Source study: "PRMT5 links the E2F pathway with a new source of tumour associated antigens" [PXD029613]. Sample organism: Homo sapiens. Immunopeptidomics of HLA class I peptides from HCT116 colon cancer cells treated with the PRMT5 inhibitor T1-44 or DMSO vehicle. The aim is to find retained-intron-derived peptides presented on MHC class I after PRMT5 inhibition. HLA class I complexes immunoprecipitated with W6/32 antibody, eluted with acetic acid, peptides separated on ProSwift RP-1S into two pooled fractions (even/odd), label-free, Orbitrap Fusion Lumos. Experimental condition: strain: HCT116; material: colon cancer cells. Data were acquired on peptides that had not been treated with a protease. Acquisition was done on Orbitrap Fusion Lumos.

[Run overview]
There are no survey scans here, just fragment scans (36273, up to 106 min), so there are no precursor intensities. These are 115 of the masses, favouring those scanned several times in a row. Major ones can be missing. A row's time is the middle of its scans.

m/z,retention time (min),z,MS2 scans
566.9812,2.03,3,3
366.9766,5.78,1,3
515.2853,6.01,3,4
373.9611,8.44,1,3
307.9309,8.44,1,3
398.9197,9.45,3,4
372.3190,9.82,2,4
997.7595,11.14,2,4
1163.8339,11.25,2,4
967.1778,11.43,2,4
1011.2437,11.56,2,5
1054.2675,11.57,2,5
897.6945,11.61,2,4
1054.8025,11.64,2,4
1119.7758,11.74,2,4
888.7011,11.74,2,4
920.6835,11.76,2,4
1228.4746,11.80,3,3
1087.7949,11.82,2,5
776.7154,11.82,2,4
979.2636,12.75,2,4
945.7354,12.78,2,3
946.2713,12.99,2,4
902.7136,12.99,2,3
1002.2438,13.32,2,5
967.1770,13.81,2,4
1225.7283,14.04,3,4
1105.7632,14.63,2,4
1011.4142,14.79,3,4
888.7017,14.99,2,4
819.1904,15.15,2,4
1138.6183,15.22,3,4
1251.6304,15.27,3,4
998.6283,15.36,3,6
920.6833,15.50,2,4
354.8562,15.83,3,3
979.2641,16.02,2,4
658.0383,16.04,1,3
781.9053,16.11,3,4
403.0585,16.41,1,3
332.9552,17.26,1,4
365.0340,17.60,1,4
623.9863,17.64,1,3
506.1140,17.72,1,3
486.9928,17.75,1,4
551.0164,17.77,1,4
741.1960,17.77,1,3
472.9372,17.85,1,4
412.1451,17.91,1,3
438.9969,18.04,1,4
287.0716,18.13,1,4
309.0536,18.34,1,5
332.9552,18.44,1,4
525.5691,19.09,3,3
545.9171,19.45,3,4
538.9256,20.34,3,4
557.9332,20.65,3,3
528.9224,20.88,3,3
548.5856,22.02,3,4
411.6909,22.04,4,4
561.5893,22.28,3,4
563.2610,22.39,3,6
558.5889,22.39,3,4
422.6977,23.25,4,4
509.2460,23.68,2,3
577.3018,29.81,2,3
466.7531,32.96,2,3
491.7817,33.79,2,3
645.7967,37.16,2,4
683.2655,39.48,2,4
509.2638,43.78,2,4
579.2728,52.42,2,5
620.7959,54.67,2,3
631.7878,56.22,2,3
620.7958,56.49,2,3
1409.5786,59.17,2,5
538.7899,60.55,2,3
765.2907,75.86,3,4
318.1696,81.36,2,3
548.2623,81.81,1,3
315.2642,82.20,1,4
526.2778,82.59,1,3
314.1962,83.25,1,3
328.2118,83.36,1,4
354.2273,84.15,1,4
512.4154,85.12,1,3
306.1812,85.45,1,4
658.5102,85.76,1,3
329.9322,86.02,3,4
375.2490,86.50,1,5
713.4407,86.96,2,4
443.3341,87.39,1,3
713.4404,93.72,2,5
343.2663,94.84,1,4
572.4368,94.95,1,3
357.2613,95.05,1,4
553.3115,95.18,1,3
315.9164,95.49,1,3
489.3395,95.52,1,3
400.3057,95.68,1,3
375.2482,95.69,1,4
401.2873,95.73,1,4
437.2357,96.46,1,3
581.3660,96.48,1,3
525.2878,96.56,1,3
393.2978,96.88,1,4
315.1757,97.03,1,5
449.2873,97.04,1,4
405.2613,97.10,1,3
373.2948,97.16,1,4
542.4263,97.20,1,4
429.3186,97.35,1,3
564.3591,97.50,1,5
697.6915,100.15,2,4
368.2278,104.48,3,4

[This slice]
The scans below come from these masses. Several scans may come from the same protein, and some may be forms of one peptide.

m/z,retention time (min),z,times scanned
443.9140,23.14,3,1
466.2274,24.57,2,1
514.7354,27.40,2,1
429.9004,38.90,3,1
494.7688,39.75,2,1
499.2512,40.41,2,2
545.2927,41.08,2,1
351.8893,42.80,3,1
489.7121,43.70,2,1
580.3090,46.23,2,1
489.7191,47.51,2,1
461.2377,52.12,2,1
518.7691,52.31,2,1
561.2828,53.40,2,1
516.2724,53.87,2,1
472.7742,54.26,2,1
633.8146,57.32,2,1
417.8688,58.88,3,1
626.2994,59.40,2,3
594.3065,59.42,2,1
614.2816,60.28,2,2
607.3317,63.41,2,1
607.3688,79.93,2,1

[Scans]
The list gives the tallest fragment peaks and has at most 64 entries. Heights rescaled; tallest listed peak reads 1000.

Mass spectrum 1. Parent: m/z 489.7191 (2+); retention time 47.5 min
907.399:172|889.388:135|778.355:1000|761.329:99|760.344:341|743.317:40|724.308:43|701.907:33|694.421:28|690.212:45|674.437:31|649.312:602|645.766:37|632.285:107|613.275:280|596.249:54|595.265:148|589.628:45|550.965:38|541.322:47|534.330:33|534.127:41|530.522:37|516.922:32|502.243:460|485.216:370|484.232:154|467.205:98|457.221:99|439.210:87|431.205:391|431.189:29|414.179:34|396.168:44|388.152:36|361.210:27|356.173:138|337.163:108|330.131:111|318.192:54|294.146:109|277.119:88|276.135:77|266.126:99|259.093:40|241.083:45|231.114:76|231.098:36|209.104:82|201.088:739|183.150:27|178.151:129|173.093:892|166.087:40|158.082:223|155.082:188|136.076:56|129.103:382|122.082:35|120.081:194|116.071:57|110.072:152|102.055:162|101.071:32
Ion assignments:
- 166.087: y1
- 294.146: y2
- 431.205: y3
- 502.243: y4
- 649.312: y5
- 778.355: y6
- 907.399: y7
- 201.088: b2
- 330.131: b3
- 276.135: y2-H2O
- 277.119: y2-NH3
- 414.179: y3-NH3
- 484.232: y4-H2O
- 485.216: y4-NH3
- 632.285: y5-NH3
- 760.344: y6-H2O
- 761.329: y6-NH3
- 889.388: y7-H2O
- 173.093: a2
- 209.104: internal AH
- 231.098: internal EE-CO
- 241.083: internal EE-H2O
- 259.093: internal EE
- 266.126: internal HQ
- 337.163: internal AHQ
- 356.173: internal FAH
- 101.071: imm(Q)
- 102.055: imm(E)
- 110.072: imm(H)
- 120.081: imm(F)
Call: AEEFAHQF
Conf.: 99%
Other possibilities: none close

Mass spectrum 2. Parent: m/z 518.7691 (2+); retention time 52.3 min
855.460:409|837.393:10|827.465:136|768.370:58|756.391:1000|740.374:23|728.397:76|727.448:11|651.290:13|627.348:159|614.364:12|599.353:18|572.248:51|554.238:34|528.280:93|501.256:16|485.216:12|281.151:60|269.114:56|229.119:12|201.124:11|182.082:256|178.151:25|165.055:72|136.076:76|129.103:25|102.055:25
Ion assignments:
- 182.082: y1
- 281.151: y2
- 528.280: b4
- 627.348: b5
- 756.391: b6
- 855.460: b7
- 599.353: a5
- 728.397: a6
- 827.465: a7
- 201.124: internal EV-CO
- 229.119: internal EV
- 102.055: imm(E)
- 136.076: imm(Y)
Call: REIEVEVY
Conf.: 99%
Other possibilities: none close

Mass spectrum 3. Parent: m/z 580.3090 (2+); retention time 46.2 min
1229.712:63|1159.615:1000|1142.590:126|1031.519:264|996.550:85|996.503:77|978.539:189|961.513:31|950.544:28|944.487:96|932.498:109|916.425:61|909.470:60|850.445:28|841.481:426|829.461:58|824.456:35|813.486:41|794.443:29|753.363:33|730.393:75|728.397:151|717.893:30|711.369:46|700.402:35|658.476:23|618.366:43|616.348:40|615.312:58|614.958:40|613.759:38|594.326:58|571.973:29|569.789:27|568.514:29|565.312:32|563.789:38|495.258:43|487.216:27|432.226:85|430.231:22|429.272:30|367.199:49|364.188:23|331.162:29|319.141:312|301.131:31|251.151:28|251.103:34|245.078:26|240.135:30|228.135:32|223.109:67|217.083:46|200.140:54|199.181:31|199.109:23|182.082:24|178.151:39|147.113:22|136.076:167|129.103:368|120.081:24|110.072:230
Ion assignments:
- 182.082: y1
- 319.141: y2
- 432.226: y3
- 616.348: y5
- 730.393: y6
- 829.461: y7
- 944.487: y8
- 1031.519: y9
- 331.162: b3
- 430.231: b4
- 615.312: b6
- 728.397: b7
- 841.481: b8
- 978.539: b9
- 301.131: y2-H2O
- 199.109: b2-NH3
- 711.369: b7-NH3
- 824.456: b8-NH3
- 961.513: b9-NH3
- 700.402: a7
- 813.486: a8
- 950.544: a9
- 1159.615: p
- 251.151: internal IH
- 110.072: imm(H)
- 136.076: imm(Y)
Call: KSDVNAIIHY
Conf.: 99%
Other possibilities: none close
Apparently also in the isolation window: YSDSLVQKGY (2+, m/z 580.28): b2 251.103, y3 367.199, y4 495.258, y5 594.326, y7 794.443, y8 909.470, y9 996.503

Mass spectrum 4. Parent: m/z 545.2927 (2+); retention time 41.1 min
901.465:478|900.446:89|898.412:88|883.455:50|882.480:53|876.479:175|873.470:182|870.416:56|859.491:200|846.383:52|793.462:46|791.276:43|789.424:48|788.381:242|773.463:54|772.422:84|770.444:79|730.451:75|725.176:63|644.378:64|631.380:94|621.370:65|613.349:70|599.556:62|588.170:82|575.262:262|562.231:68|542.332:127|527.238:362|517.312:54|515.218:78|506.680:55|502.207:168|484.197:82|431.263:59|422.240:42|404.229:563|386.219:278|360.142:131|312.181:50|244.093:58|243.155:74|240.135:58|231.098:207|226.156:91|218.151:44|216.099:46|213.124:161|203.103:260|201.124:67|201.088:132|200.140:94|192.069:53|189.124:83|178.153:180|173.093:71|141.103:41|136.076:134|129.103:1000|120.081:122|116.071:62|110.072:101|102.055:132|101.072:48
Ion assignments:
- 189.124: y2
- 631.380: y6
- 730.451: y7
- 859.491: y8
- 231.098: b2
- 360.142: b3
- 788.381: b7
- 901.465: b8
- 883.455: b8-H2O
- 203.103: a2
- 873.470: a8
- 102.055: imm(E)
Call: TEEVSKNLVA
Conf.: 99%
Other possibilities: none close

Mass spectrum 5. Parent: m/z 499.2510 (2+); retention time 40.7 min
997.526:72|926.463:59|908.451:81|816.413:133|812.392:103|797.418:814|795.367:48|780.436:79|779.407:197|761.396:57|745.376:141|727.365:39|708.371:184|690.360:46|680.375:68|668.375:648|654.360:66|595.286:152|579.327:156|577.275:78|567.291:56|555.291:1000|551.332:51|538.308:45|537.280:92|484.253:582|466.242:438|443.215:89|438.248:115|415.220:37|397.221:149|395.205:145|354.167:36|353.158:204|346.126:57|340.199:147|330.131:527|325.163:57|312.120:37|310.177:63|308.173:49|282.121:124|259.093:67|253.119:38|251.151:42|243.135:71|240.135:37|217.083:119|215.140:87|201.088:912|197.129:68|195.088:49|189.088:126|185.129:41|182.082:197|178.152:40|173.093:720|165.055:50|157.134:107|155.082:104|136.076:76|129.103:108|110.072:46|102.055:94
Ion assignments:
- 340.199: y3
- 397.221: y4
- 484.253: y5
- 555.291: y6
- 668.375: y7
- 797.418: y8
- 926.463: y9
- 201.088: b2
- 330.131: b3
- 443.215: b4
- 795.367: b8
- 908.451: b9
- 185.129: y2-H2O
- 466.242: y5-H2O
- 537.280: y6-H2O
- 779.407: y8-H2O
- 312.120: b3-H2O
- 173.093: a2
- 415.220: a4
- 195.088: internal GH
- 215.140: internal EL-CO
- 243.135: internal EL
- 251.151: internal HL
- 259.093: internal EE
- 282.121: internal SGH
- 308.173: internal GHL
- 353.158: internal ASGH
- 395.205: internal SGHL
- 102.055: imm(E)
- 110.072: imm(H)
Call: AEELASGHLA
Conf.: 99%
Other possibilities: none close

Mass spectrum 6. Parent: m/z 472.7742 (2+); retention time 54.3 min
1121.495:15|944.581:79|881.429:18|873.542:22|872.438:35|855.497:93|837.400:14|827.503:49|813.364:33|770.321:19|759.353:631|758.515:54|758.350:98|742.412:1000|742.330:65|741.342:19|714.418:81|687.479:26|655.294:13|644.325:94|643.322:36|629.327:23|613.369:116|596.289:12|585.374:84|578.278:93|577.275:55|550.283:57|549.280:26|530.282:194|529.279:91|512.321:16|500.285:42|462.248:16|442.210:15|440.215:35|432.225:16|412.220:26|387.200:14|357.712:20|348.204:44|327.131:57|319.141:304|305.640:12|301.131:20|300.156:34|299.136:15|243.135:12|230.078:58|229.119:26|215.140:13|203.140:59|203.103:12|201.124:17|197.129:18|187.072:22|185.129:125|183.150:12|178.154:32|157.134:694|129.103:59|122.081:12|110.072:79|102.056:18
Ion assignments:
- 203.140: y2
- 387.200: b3
- 500.285: b4
- 613.369: b5
- 742.412: b6
- 855.497: b7
- 203.103: a2
- 585.374: a5
- 714.418: a6
- 827.503: a7
- 512.321: internal ERLI
- 102.056: imm(E)
Call: TERLIEIA
Conf.: 95%
Other possibilities: none close
Apparently also in the isolation window: AIDNPLHY (2+, m/z 471.74): b2 185.129, b3 300.156, y2 319.141, y3 432.225, y4 529.279, y5 643.322, y6 758.350

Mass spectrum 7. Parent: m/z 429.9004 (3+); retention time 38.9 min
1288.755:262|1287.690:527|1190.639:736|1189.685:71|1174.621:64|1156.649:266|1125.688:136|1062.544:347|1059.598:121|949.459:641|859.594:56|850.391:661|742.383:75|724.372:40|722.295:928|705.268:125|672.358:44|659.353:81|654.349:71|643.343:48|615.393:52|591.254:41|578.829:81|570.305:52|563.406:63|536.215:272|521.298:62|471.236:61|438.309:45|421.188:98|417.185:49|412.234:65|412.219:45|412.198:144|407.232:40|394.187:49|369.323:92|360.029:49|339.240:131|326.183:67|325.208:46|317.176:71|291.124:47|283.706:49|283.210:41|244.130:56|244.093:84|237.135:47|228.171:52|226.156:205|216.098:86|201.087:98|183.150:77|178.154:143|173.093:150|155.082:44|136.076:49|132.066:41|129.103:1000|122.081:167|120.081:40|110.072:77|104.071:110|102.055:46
Ion assignments:
- 421.188: y3
- 536.215: y4
- 722.295: y5
- 850.391: y6
- 949.459: y7
- 1062.544: y8
- 1190.639: y9
- 226.156: b2
- 339.240: b3
- 438.309: b4
- 283.706: b5^2
- 705.268: y5-NH3
- 417.185: y6-NH3^2
- 1287.690: p
- 228.171: internal VK
Call: PKIVKWDRDM
Conf.: 99%
Other possibilities: none close

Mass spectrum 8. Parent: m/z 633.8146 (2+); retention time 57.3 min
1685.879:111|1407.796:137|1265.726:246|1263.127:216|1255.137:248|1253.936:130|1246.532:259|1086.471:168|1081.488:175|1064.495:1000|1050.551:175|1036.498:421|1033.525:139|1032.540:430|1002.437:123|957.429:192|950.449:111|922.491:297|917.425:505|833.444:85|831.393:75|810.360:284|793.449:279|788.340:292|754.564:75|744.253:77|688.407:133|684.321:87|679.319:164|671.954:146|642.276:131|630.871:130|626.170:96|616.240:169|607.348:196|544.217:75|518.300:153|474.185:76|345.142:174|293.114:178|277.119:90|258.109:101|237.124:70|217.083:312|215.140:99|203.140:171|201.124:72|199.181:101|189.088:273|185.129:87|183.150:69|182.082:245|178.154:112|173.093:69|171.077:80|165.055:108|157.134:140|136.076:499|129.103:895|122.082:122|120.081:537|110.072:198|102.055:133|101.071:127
Ion assignments:
- 203.140: y2
- 607.348: y5
- 793.449: y7
- 922.491: y8
- 1050.551: y9
- 217.083: b2
- 345.142: b3
- 474.185: b4
- 917.425: b8
- 1064.495: b9
- 185.129: y2-H2O
- 688.407: y6-H2O
- 1032.540: y9-H2O
- 1033.525: y9-NH3
- 642.276: b6-H2O
- 189.088: a2
- 1036.498: a9
- 518.300: internal KEFL
- 101.071: imm(Q)
- 102.055: imm(E)
- 120.081: imm(F)
Call: SEQESVKEFLA
Conf.: 99%
Other possibilities: none close

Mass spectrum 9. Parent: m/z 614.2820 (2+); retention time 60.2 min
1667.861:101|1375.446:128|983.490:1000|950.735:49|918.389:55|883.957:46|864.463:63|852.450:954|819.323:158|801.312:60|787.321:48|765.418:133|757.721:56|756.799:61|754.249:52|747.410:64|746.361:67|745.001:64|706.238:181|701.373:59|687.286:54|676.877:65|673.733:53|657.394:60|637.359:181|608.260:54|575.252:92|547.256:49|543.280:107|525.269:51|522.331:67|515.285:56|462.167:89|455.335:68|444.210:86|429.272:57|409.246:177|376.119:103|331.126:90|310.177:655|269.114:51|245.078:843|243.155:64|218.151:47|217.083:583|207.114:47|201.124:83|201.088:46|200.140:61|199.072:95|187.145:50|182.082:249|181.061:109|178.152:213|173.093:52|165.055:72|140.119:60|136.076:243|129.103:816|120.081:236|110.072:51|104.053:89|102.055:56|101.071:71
Ion assignments:
- 182.082: y1
- 310.177: y2
- 409.246: y3
- 522.331: y4
- 637.359: y5
- 765.418: y6
- 852.450: y7
- 983.490: y8
- 245.078: b2
- 376.119: b3
- 706.238: b6
- 819.323: b7
- 918.389: b8
- 747.410: y6-H2O
- 801.312: b7-H2O
- 217.083: a2
- 331.126: internal SQD
- 444.210: internal SQDI
- 462.167: internal MSQD
- 101.071: imm(Q)
- 102.055: imm(E)
- 104.053: imm(M)
- 136.076: imm(Y)
Call: DEMSQDIVKY
Conf.: 99%
Other possibilities: none close

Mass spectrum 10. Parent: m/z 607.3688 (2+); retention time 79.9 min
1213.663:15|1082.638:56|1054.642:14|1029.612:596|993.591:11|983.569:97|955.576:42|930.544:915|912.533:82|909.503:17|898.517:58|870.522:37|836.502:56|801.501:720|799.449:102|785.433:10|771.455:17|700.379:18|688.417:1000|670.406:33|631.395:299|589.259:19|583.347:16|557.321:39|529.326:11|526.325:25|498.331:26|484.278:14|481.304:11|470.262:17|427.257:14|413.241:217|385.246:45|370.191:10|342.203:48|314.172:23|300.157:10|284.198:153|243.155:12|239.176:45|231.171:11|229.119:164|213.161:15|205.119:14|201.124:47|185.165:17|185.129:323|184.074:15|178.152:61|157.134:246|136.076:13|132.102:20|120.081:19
Ion assignments:
- 132.102: y1
- 231.171: y2
- 631.395: y5
- 688.417: y6
- 801.501: y7
- 930.544: y8
- 1029.612: y9
- 185.129: b2
- 284.198: b3
- 413.241: b4
- 526.325: b5
- 583.347: b6
- 836.502: b8
- 983.569: b9
- 1082.638: b10
- 213.161: y2-H2O
- 912.533: y8-H2O
- 157.134: a2
- 385.246: a4
- 498.331: a5
- 955.576: a9
- 1054.642: a10
- 201.124: internal VE-CO
- 229.119: internal VE
- 300.157: internal EIG
- 342.203: internal LVE
- 120.081: imm(F)
Call: ALVEIGPRFVL
Conf.: 99%
Other possibilities: none close

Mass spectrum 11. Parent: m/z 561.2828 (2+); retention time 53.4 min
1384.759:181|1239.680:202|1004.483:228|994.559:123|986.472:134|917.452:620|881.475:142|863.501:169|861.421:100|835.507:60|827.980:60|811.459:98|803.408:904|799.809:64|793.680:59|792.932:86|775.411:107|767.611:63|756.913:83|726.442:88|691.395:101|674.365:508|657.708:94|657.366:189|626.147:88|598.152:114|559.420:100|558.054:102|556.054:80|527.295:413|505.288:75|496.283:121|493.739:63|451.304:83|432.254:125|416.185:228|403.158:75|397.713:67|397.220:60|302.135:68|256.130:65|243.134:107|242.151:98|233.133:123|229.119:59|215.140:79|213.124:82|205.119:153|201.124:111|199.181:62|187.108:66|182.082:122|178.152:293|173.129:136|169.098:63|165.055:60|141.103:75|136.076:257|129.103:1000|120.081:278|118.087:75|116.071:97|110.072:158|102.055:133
Ion assignments:
- 118.087: y1
- 205.119: y2
- 527.295: b5
- 674.365: b6
- 803.408: b7
- 917.452: b8
- 1004.483: b9
- 187.108: y2-H2O
- 302.135: y3-NH3
- 986.472: b9-H2O
- 493.739: b9-H2O^2
- 775.411: a7
- 102.055: imm(E)
- 120.081: imm(F)
Call: RLAADFENSV
Conf.: 99%
Other possibilities: none close
Apparently also in the isolation window: KLEEIIHQI (2+, m/z 561.83): y3 397.220, b6 726.442, b7 863.501, y7 881.475, y8 994.559

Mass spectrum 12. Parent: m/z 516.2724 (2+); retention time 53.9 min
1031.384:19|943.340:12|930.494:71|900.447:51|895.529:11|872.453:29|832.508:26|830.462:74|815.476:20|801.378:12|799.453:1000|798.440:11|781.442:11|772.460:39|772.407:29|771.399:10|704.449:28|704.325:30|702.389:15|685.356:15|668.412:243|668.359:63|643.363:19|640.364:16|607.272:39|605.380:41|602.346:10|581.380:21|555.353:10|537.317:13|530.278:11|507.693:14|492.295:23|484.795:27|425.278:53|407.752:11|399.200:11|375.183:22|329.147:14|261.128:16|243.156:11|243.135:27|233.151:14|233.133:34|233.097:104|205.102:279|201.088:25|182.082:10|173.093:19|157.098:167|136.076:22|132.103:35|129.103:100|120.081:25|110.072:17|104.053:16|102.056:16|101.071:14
Ion assignments:
- 132.103: y1
- 425.278: y4
- 581.380: y5
- 668.412: y6
- 799.453: y7
- 930.494: y8
- 233.097: b2
- 607.272: b5
- 704.325: b6
- 801.378: b7
- 900.447: b8
- 781.442: y7-H2O
- 205.102: a2
- 872.453: a8
- 375.183: internal MSR
- 104.053: imm(M)
Call: TMMSRPPVL
Conf.: 99%
Other possibilities: none close

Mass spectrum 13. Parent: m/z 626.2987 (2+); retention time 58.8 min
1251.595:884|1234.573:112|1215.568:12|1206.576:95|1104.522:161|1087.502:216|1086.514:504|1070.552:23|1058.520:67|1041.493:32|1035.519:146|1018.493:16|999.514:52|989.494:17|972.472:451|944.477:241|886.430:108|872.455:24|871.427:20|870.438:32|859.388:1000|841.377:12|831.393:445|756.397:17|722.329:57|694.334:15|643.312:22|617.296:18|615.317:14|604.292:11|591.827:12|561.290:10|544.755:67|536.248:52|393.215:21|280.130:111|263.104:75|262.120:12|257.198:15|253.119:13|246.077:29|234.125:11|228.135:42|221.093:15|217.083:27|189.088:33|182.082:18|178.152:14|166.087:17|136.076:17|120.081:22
Ion assignments:
- 166.087: y1
- 280.130: y2
- 393.215: y3
- 872.455: y6
- 1035.519: y7
- 217.083: b2
- 536.248: b4
- 722.329: b5
- 859.388: b6
- 972.472: b7
- 1086.514: b8
- 262.120: y2-H2O
- 263.104: y2-NH3
- 1018.493: y7-NH3
- 841.377: b6-H2O
- 189.088: a2
- 694.334: a5
- 831.393: a6
- 944.477: a7
- 1058.520: a8
- 617.296: p-H2O^2
- 1251.595: p
- 228.135: internal IN
- 643.312: internal YRWH
- 120.081: imm(F)
- 136.076: imm(Y)
Call: SEYRWHINF
Conf.: 99%
Other possibilities: none close

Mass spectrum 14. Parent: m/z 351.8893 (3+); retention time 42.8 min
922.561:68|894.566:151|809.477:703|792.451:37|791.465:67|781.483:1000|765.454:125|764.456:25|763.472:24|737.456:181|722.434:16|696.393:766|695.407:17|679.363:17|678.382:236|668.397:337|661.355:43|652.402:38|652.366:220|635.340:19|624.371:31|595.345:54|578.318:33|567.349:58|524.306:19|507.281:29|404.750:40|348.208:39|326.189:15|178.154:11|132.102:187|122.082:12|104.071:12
Ion assignments:
- 132.102: y1
- 524.306: b4
- 595.345: b5
- 696.393: b6
- 809.477: b7
- 922.561: b8
- 507.281: b4-NH3
- 578.318: b5-NH3
- 678.382: b6-H2O
- 679.363: b6-NH3
- 791.465: b7-H2O
- 792.451: b7-NH3
- 567.349: a5
- 668.397: a6
- 781.483: a7
- 894.566: a8
Call: RRPNATLIL
Conf.: 99%
Other possibilities: none close

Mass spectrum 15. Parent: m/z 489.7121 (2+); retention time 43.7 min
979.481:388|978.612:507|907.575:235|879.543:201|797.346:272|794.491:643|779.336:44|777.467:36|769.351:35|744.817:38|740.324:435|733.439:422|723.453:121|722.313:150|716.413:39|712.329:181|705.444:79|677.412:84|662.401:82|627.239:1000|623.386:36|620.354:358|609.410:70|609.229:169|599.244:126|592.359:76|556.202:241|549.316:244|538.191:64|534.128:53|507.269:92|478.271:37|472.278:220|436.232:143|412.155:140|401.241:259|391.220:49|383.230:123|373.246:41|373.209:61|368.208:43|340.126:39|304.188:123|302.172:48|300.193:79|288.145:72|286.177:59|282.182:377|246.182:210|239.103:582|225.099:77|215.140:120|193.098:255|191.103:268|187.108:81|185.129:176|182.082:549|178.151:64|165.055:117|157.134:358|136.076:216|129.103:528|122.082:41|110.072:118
Ion assignments:
- 182.082: y1
- 239.103: y2
- 225.099: b2
- 340.126: b3
- 556.202: b5
- 627.239: b6
- 740.324: b7
- 797.346: b8
- 538.191: b5-H2O
- 609.229: b6-H2O
- 722.313: b7-H2O
- 779.336: b8-H2O
- 599.244: a6
- 712.329: a7
- 769.351: a8
- 110.072: imm(H)
- 136.076: imm(Y)
Call: HSDTDALGY
Conf.: 99%
Other possibilities: none close
Apparently also in the isolation window: ALANHLIKV (2+, m/z 489.81): b2 185.129, y2 246.182, b5 507.269, y5 609.410, b6 620.354, y6 723.453, b7 733.439, y7 794.491, y8 907.575

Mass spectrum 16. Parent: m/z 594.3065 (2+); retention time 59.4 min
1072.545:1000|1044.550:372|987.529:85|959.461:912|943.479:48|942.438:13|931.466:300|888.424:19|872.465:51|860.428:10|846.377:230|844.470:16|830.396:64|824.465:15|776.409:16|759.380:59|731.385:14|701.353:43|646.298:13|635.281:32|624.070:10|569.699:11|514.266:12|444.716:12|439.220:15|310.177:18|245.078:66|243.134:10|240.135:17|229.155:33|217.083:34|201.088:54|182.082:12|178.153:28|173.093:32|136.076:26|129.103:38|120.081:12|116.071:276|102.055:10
Ion assignments:
- 116.071: y1
- 229.155: y2
- 824.465: y7
- 987.529: y8
- 201.088: b2
- 635.281: b5
- 846.377: b7
- 959.461: b8
- 1072.545: b9
- 942.438: b8-NH3
- 173.093: a2
- 931.466: a8
- 1044.550: a9
- 102.055: imm(E)
- 136.076: imm(Y)
Call: AEYDRPNLLP
Conf.: 99%
Other possibilities: none close

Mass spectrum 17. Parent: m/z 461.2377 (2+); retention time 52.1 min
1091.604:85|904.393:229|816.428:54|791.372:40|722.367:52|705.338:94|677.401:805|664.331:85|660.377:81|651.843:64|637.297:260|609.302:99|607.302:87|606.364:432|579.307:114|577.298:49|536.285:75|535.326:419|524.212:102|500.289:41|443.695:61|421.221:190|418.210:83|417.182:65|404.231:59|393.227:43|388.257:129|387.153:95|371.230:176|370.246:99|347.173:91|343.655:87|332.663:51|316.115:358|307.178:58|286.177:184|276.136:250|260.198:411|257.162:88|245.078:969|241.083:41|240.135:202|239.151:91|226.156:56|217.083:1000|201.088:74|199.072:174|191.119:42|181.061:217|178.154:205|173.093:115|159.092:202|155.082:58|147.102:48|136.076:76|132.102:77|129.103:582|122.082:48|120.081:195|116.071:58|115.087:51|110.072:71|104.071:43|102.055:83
Ion assignments:
- 132.102: y1
- 260.198: y2
- 388.257: y3
- 535.326: y4
- 606.364: y5
- 677.401: y6
- 245.078: b2
- 316.115: b3
- 387.153: b4
- 370.246: y3-H2O
- 371.230: y3-NH3
- 660.377: y6-NH3
- 217.083: a2
- 173.093: internal EA-CO
- 201.088: internal EA
- 257.162: internal QK
- 276.136: internal FQ
- 347.173: internal AFQ
- 404.231: internal FQK
- 418.210: internal AAFQ
- 102.055: imm(E)
- 120.081: imm(F)
Call: DEAAFQKL
Conf.: 99%
Other possibilities: none close

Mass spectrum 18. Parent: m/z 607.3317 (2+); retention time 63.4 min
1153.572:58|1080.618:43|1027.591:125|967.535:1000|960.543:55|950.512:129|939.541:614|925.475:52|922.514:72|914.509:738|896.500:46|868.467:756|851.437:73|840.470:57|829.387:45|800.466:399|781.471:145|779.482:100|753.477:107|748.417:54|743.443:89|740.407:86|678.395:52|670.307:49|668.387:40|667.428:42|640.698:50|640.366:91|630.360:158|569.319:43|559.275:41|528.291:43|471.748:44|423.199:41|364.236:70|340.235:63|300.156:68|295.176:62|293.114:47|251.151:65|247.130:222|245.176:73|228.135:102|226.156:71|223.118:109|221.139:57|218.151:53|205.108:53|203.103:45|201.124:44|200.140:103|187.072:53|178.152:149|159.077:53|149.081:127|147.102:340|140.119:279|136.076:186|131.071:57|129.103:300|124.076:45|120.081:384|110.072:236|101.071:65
Ion assignments:
- 247.130: y2
- 630.360: y5
- 743.443: y6
- 800.466: y7
- 914.509: y8
- 1027.591: y9
- 187.072: b2
- 300.156: b3
- 740.407: b7
- 868.467: b8
- 967.535: b9
- 1080.618: b10
- 896.500: y8-H2O
- 851.437: b8-NH3
- 950.512: b9-NH3
- 159.077: a2
- 840.470: a8
- 939.541: a9
- 200.140: internal IN-CO
- 228.135: internal IN
- 101.071: imm(Q)
Call: ADINGLRQVLD
Conf.: 99%
Other possibilities: none close

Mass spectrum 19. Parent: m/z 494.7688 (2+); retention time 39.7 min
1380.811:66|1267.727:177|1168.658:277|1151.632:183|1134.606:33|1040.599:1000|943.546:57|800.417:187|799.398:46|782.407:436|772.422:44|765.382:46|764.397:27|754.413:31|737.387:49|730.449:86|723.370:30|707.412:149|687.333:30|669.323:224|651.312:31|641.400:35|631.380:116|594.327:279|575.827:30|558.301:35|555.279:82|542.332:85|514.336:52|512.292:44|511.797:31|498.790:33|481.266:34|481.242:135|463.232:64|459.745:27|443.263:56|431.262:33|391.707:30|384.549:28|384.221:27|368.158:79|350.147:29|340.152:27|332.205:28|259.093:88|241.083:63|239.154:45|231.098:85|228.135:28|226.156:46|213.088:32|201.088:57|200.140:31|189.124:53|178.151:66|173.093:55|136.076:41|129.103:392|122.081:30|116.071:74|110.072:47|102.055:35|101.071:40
Compared with scan 4, this peptide measures about 101.05 Da lighter. The peaks in common include scan 4's y2, y6 and y7. Moved by the same mass: scan 4's b3 to 259.093 (b2 here), b7 to 687.333 (b6 here), b8 to 800.417 (b7 here).
Ion assignments:
- 189.124: y2
- 631.380: y6
- 730.449: y7
- 259.093: b2
- 687.333: b6
- 800.417: b7
- 241.083: b2-H2O
- 340.152: b3-H2O
- 555.279: b5-H2O
- 669.323: b6-H2O
- 782.407: b7-H2O
- 391.707: b7-H2O^2
- 102.055: a1
- 231.098: a2
- 772.422: a7
- 443.263: internal SKNL
Call: EEVSKNLVA
Conf.: 90%
Other possibilities: none close

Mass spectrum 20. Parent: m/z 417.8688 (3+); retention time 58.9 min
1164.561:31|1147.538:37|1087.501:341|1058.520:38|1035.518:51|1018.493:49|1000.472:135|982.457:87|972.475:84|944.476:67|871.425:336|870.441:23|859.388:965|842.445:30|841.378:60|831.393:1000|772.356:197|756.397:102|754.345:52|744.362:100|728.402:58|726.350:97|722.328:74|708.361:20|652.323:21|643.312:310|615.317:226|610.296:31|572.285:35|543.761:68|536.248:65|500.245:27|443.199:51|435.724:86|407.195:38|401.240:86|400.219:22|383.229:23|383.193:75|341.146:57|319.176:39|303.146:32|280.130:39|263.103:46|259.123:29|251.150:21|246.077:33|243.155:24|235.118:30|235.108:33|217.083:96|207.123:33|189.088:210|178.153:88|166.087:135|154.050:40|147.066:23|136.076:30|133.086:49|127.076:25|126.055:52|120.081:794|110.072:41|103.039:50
Same neutral mass as scan 13, in a different charge state and at about the same time. Shared peaks include that scan's b2, b4, b5, b6, b7, y1, y2 and y7.
Ion assignments:
- 166.087: y1
- 280.130: y2
- 1035.518: y7
- 1164.561: y8
- 217.083: b2
- 536.248: b4
- 722.328: b5
- 859.388: b6
- 972.475: b7
- 543.761: b8^2
- 263.103: y2-NH3
- 1018.493: y7-NH3
- 1147.538: y8-NH3
- 841.378: b6-H2O
- 189.088: a2
- 831.393: a6
- 944.476: a7
- 643.312: internal YRWH
- 110.072: imm(H)
- 120.081: imm(F)
- 136.076: imm(Y)
Call: SEYRWHINF
Conf.: 99%
Other possibilities: none close

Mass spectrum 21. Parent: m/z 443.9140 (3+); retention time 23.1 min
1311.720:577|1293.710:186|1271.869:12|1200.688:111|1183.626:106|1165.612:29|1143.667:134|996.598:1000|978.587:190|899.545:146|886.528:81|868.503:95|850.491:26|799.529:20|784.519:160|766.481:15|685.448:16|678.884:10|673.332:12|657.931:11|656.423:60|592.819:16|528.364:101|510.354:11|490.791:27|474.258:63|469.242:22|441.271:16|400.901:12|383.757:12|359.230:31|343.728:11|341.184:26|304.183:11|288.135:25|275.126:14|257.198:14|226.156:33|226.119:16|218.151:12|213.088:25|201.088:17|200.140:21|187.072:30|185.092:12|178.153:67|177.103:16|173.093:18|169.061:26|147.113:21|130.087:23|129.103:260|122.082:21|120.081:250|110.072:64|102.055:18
Ion assignments:
- 147.113: y1
- 528.364: y4
- 656.423: y5
- 784.519: y6
- 899.545: y7
- 996.598: y8
- 1143.667: y9
- 1200.688: y10
- 400.901: y10^3
- 187.072: b2
- 1183.626: b10
- 129.103: y1-H2O
- 130.087: y1-NH3
- 257.198: y2-H2O
- 510.354: y4-H2O
- 441.271: y7-H2O^2
- 978.587: y8-H2O
- 169.061: b2-H2O
- 1165.612: b10-H2O
- 102.055: a1
- 185.092: internal PD-CO
- 213.088: internal PD
- 226.119: internal QP
- 341.184: internal PDK
- 469.242: internal PDKQ
- 120.081: imm(F)
Call: EGFPDKQPRKK
Conf.: 99%
Other possibilities: none close

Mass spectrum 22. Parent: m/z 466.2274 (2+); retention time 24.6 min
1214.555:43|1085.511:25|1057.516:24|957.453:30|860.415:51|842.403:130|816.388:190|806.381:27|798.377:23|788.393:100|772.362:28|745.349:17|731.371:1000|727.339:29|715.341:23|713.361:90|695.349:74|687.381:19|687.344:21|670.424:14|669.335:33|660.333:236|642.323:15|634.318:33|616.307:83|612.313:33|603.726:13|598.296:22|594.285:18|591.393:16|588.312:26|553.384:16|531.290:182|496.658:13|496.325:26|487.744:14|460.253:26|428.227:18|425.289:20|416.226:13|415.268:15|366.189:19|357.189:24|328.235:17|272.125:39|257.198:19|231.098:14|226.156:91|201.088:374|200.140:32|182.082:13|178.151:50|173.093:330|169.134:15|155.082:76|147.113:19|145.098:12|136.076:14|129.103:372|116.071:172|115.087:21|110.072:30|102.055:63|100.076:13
Ion assignments:
- 116.071: y1
- 460.253: y4
- 531.290: y5
- 660.333: y6
- 731.371: y7
- 366.189: y7^2
- 860.415: y8
- 201.088: b2
- 272.125: b3
- 715.341: b7
- 816.388: b8
- 642.323: y6-H2O
- 713.361: y7-H2O
- 842.403: y8-H2O
- 798.377: b8-H2O
- 173.093: a2
- 687.344: a7
- 788.393: a8
- 357.189: internal EAR
- 416.226: internal ARST
- 428.227: internal AEAR
- 102.055: imm(E)
Call: AEAEARSTP
Conf.: 99%
Other possibilities: none close

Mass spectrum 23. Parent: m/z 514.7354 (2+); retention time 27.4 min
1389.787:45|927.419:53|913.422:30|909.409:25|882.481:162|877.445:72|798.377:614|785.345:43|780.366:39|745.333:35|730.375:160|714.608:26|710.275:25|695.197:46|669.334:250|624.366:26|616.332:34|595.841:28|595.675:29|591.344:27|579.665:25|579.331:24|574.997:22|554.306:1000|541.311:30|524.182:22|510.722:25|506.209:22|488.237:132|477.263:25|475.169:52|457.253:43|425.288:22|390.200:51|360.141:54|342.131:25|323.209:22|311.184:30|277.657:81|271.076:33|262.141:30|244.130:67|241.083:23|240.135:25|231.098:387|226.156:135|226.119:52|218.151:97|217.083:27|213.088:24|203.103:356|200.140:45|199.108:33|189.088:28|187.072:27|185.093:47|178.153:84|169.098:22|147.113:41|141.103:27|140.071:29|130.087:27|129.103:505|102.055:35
Ion assignments:
- 244.130: y3
- 457.253: y5
- 554.306: y6
- 277.657: y6^2
- 669.334: y7
- 798.377: y8
- 927.419: y9
- 231.098: b2
- 360.141: b3
- 475.169: b4
- 785.345: b7
- 226.119: y3-H2O
- 780.366: y8-H2O
- 909.409: y9-H2O
- 213.088: b2-H2O
- 342.131: b3-H2O
- 203.103: a2
- 311.184: internal PGR
- 102.055: imm(E)
Call: TEEDPGRPGA
Conf.: 99%
Other possibilities: none close

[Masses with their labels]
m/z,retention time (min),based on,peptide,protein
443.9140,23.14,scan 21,EGFPDKQPRKK,S100A4
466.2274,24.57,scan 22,AEAEARSTP,SCAND1
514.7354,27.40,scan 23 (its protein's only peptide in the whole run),TEEDPGRPGA,CAVIN3 (rests on one peptide)
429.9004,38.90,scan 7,PKIVKWDRDM,B2M
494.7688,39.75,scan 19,EEVSKNLVA,CAB39
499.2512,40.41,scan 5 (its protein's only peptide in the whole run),AEELASGHLA,PIGS (rests on one peptide)
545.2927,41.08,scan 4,TEEVSKNLVA,CAB39
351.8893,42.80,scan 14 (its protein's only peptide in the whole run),RRPNATLIL,B3GNT3 (rests on one peptide)
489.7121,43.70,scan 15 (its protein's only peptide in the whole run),HSDTDALGY,LIPH (rests on one peptide)
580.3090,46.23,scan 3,KSDVNAIIHY,IFIT1
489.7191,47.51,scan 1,AEEFAHQF,GSE1
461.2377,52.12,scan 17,DEAAFQKL,S100A4
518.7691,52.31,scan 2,REIEVEVY,SLC26A6
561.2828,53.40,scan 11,RLAADFENSV,IFIT1
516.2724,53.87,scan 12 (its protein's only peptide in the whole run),TMMSRPPVL,WLS (rests on one peptide)
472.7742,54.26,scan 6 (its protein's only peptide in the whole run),TERLIEIA,LAMC1 (rests on one peptide)
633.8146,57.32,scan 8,SEQESVKEFLA,PRKACA
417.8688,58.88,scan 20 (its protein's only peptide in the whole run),SEYRWHINF,SCD (rests on one peptide)
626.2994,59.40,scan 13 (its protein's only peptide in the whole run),SEYRWHINF,SCD (rests on one peptide)
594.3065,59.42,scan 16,AEYDRPNLLP,VPS41
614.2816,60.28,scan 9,DEMSQDIVKY,EIF3H
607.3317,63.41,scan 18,ADINGLRQVLD,"KRT9 (or a close relative), a contaminant"
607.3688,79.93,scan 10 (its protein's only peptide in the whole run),ALVEIGPRFVL,BRIX1 (rests on one peptide)

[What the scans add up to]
- Scans 3 and 11: 2 peptides of Antiviral innate immune response effector IFIT1 (IFIT1, P09914). These scans cover residues 393-402 and 465-474 of its 478 residues.
- Scans 4 and 19: 2 peptides of Calcium-binding protein 39 (CAB39, Q9Y376). These scans cover residues 40-49 of its 341 residues.
- Scans 17 and 21: 2 peptides of Protein S100-A4 (S100A4, P26447). These scans cover residues 51-58 and 91-101 of its 101 residues.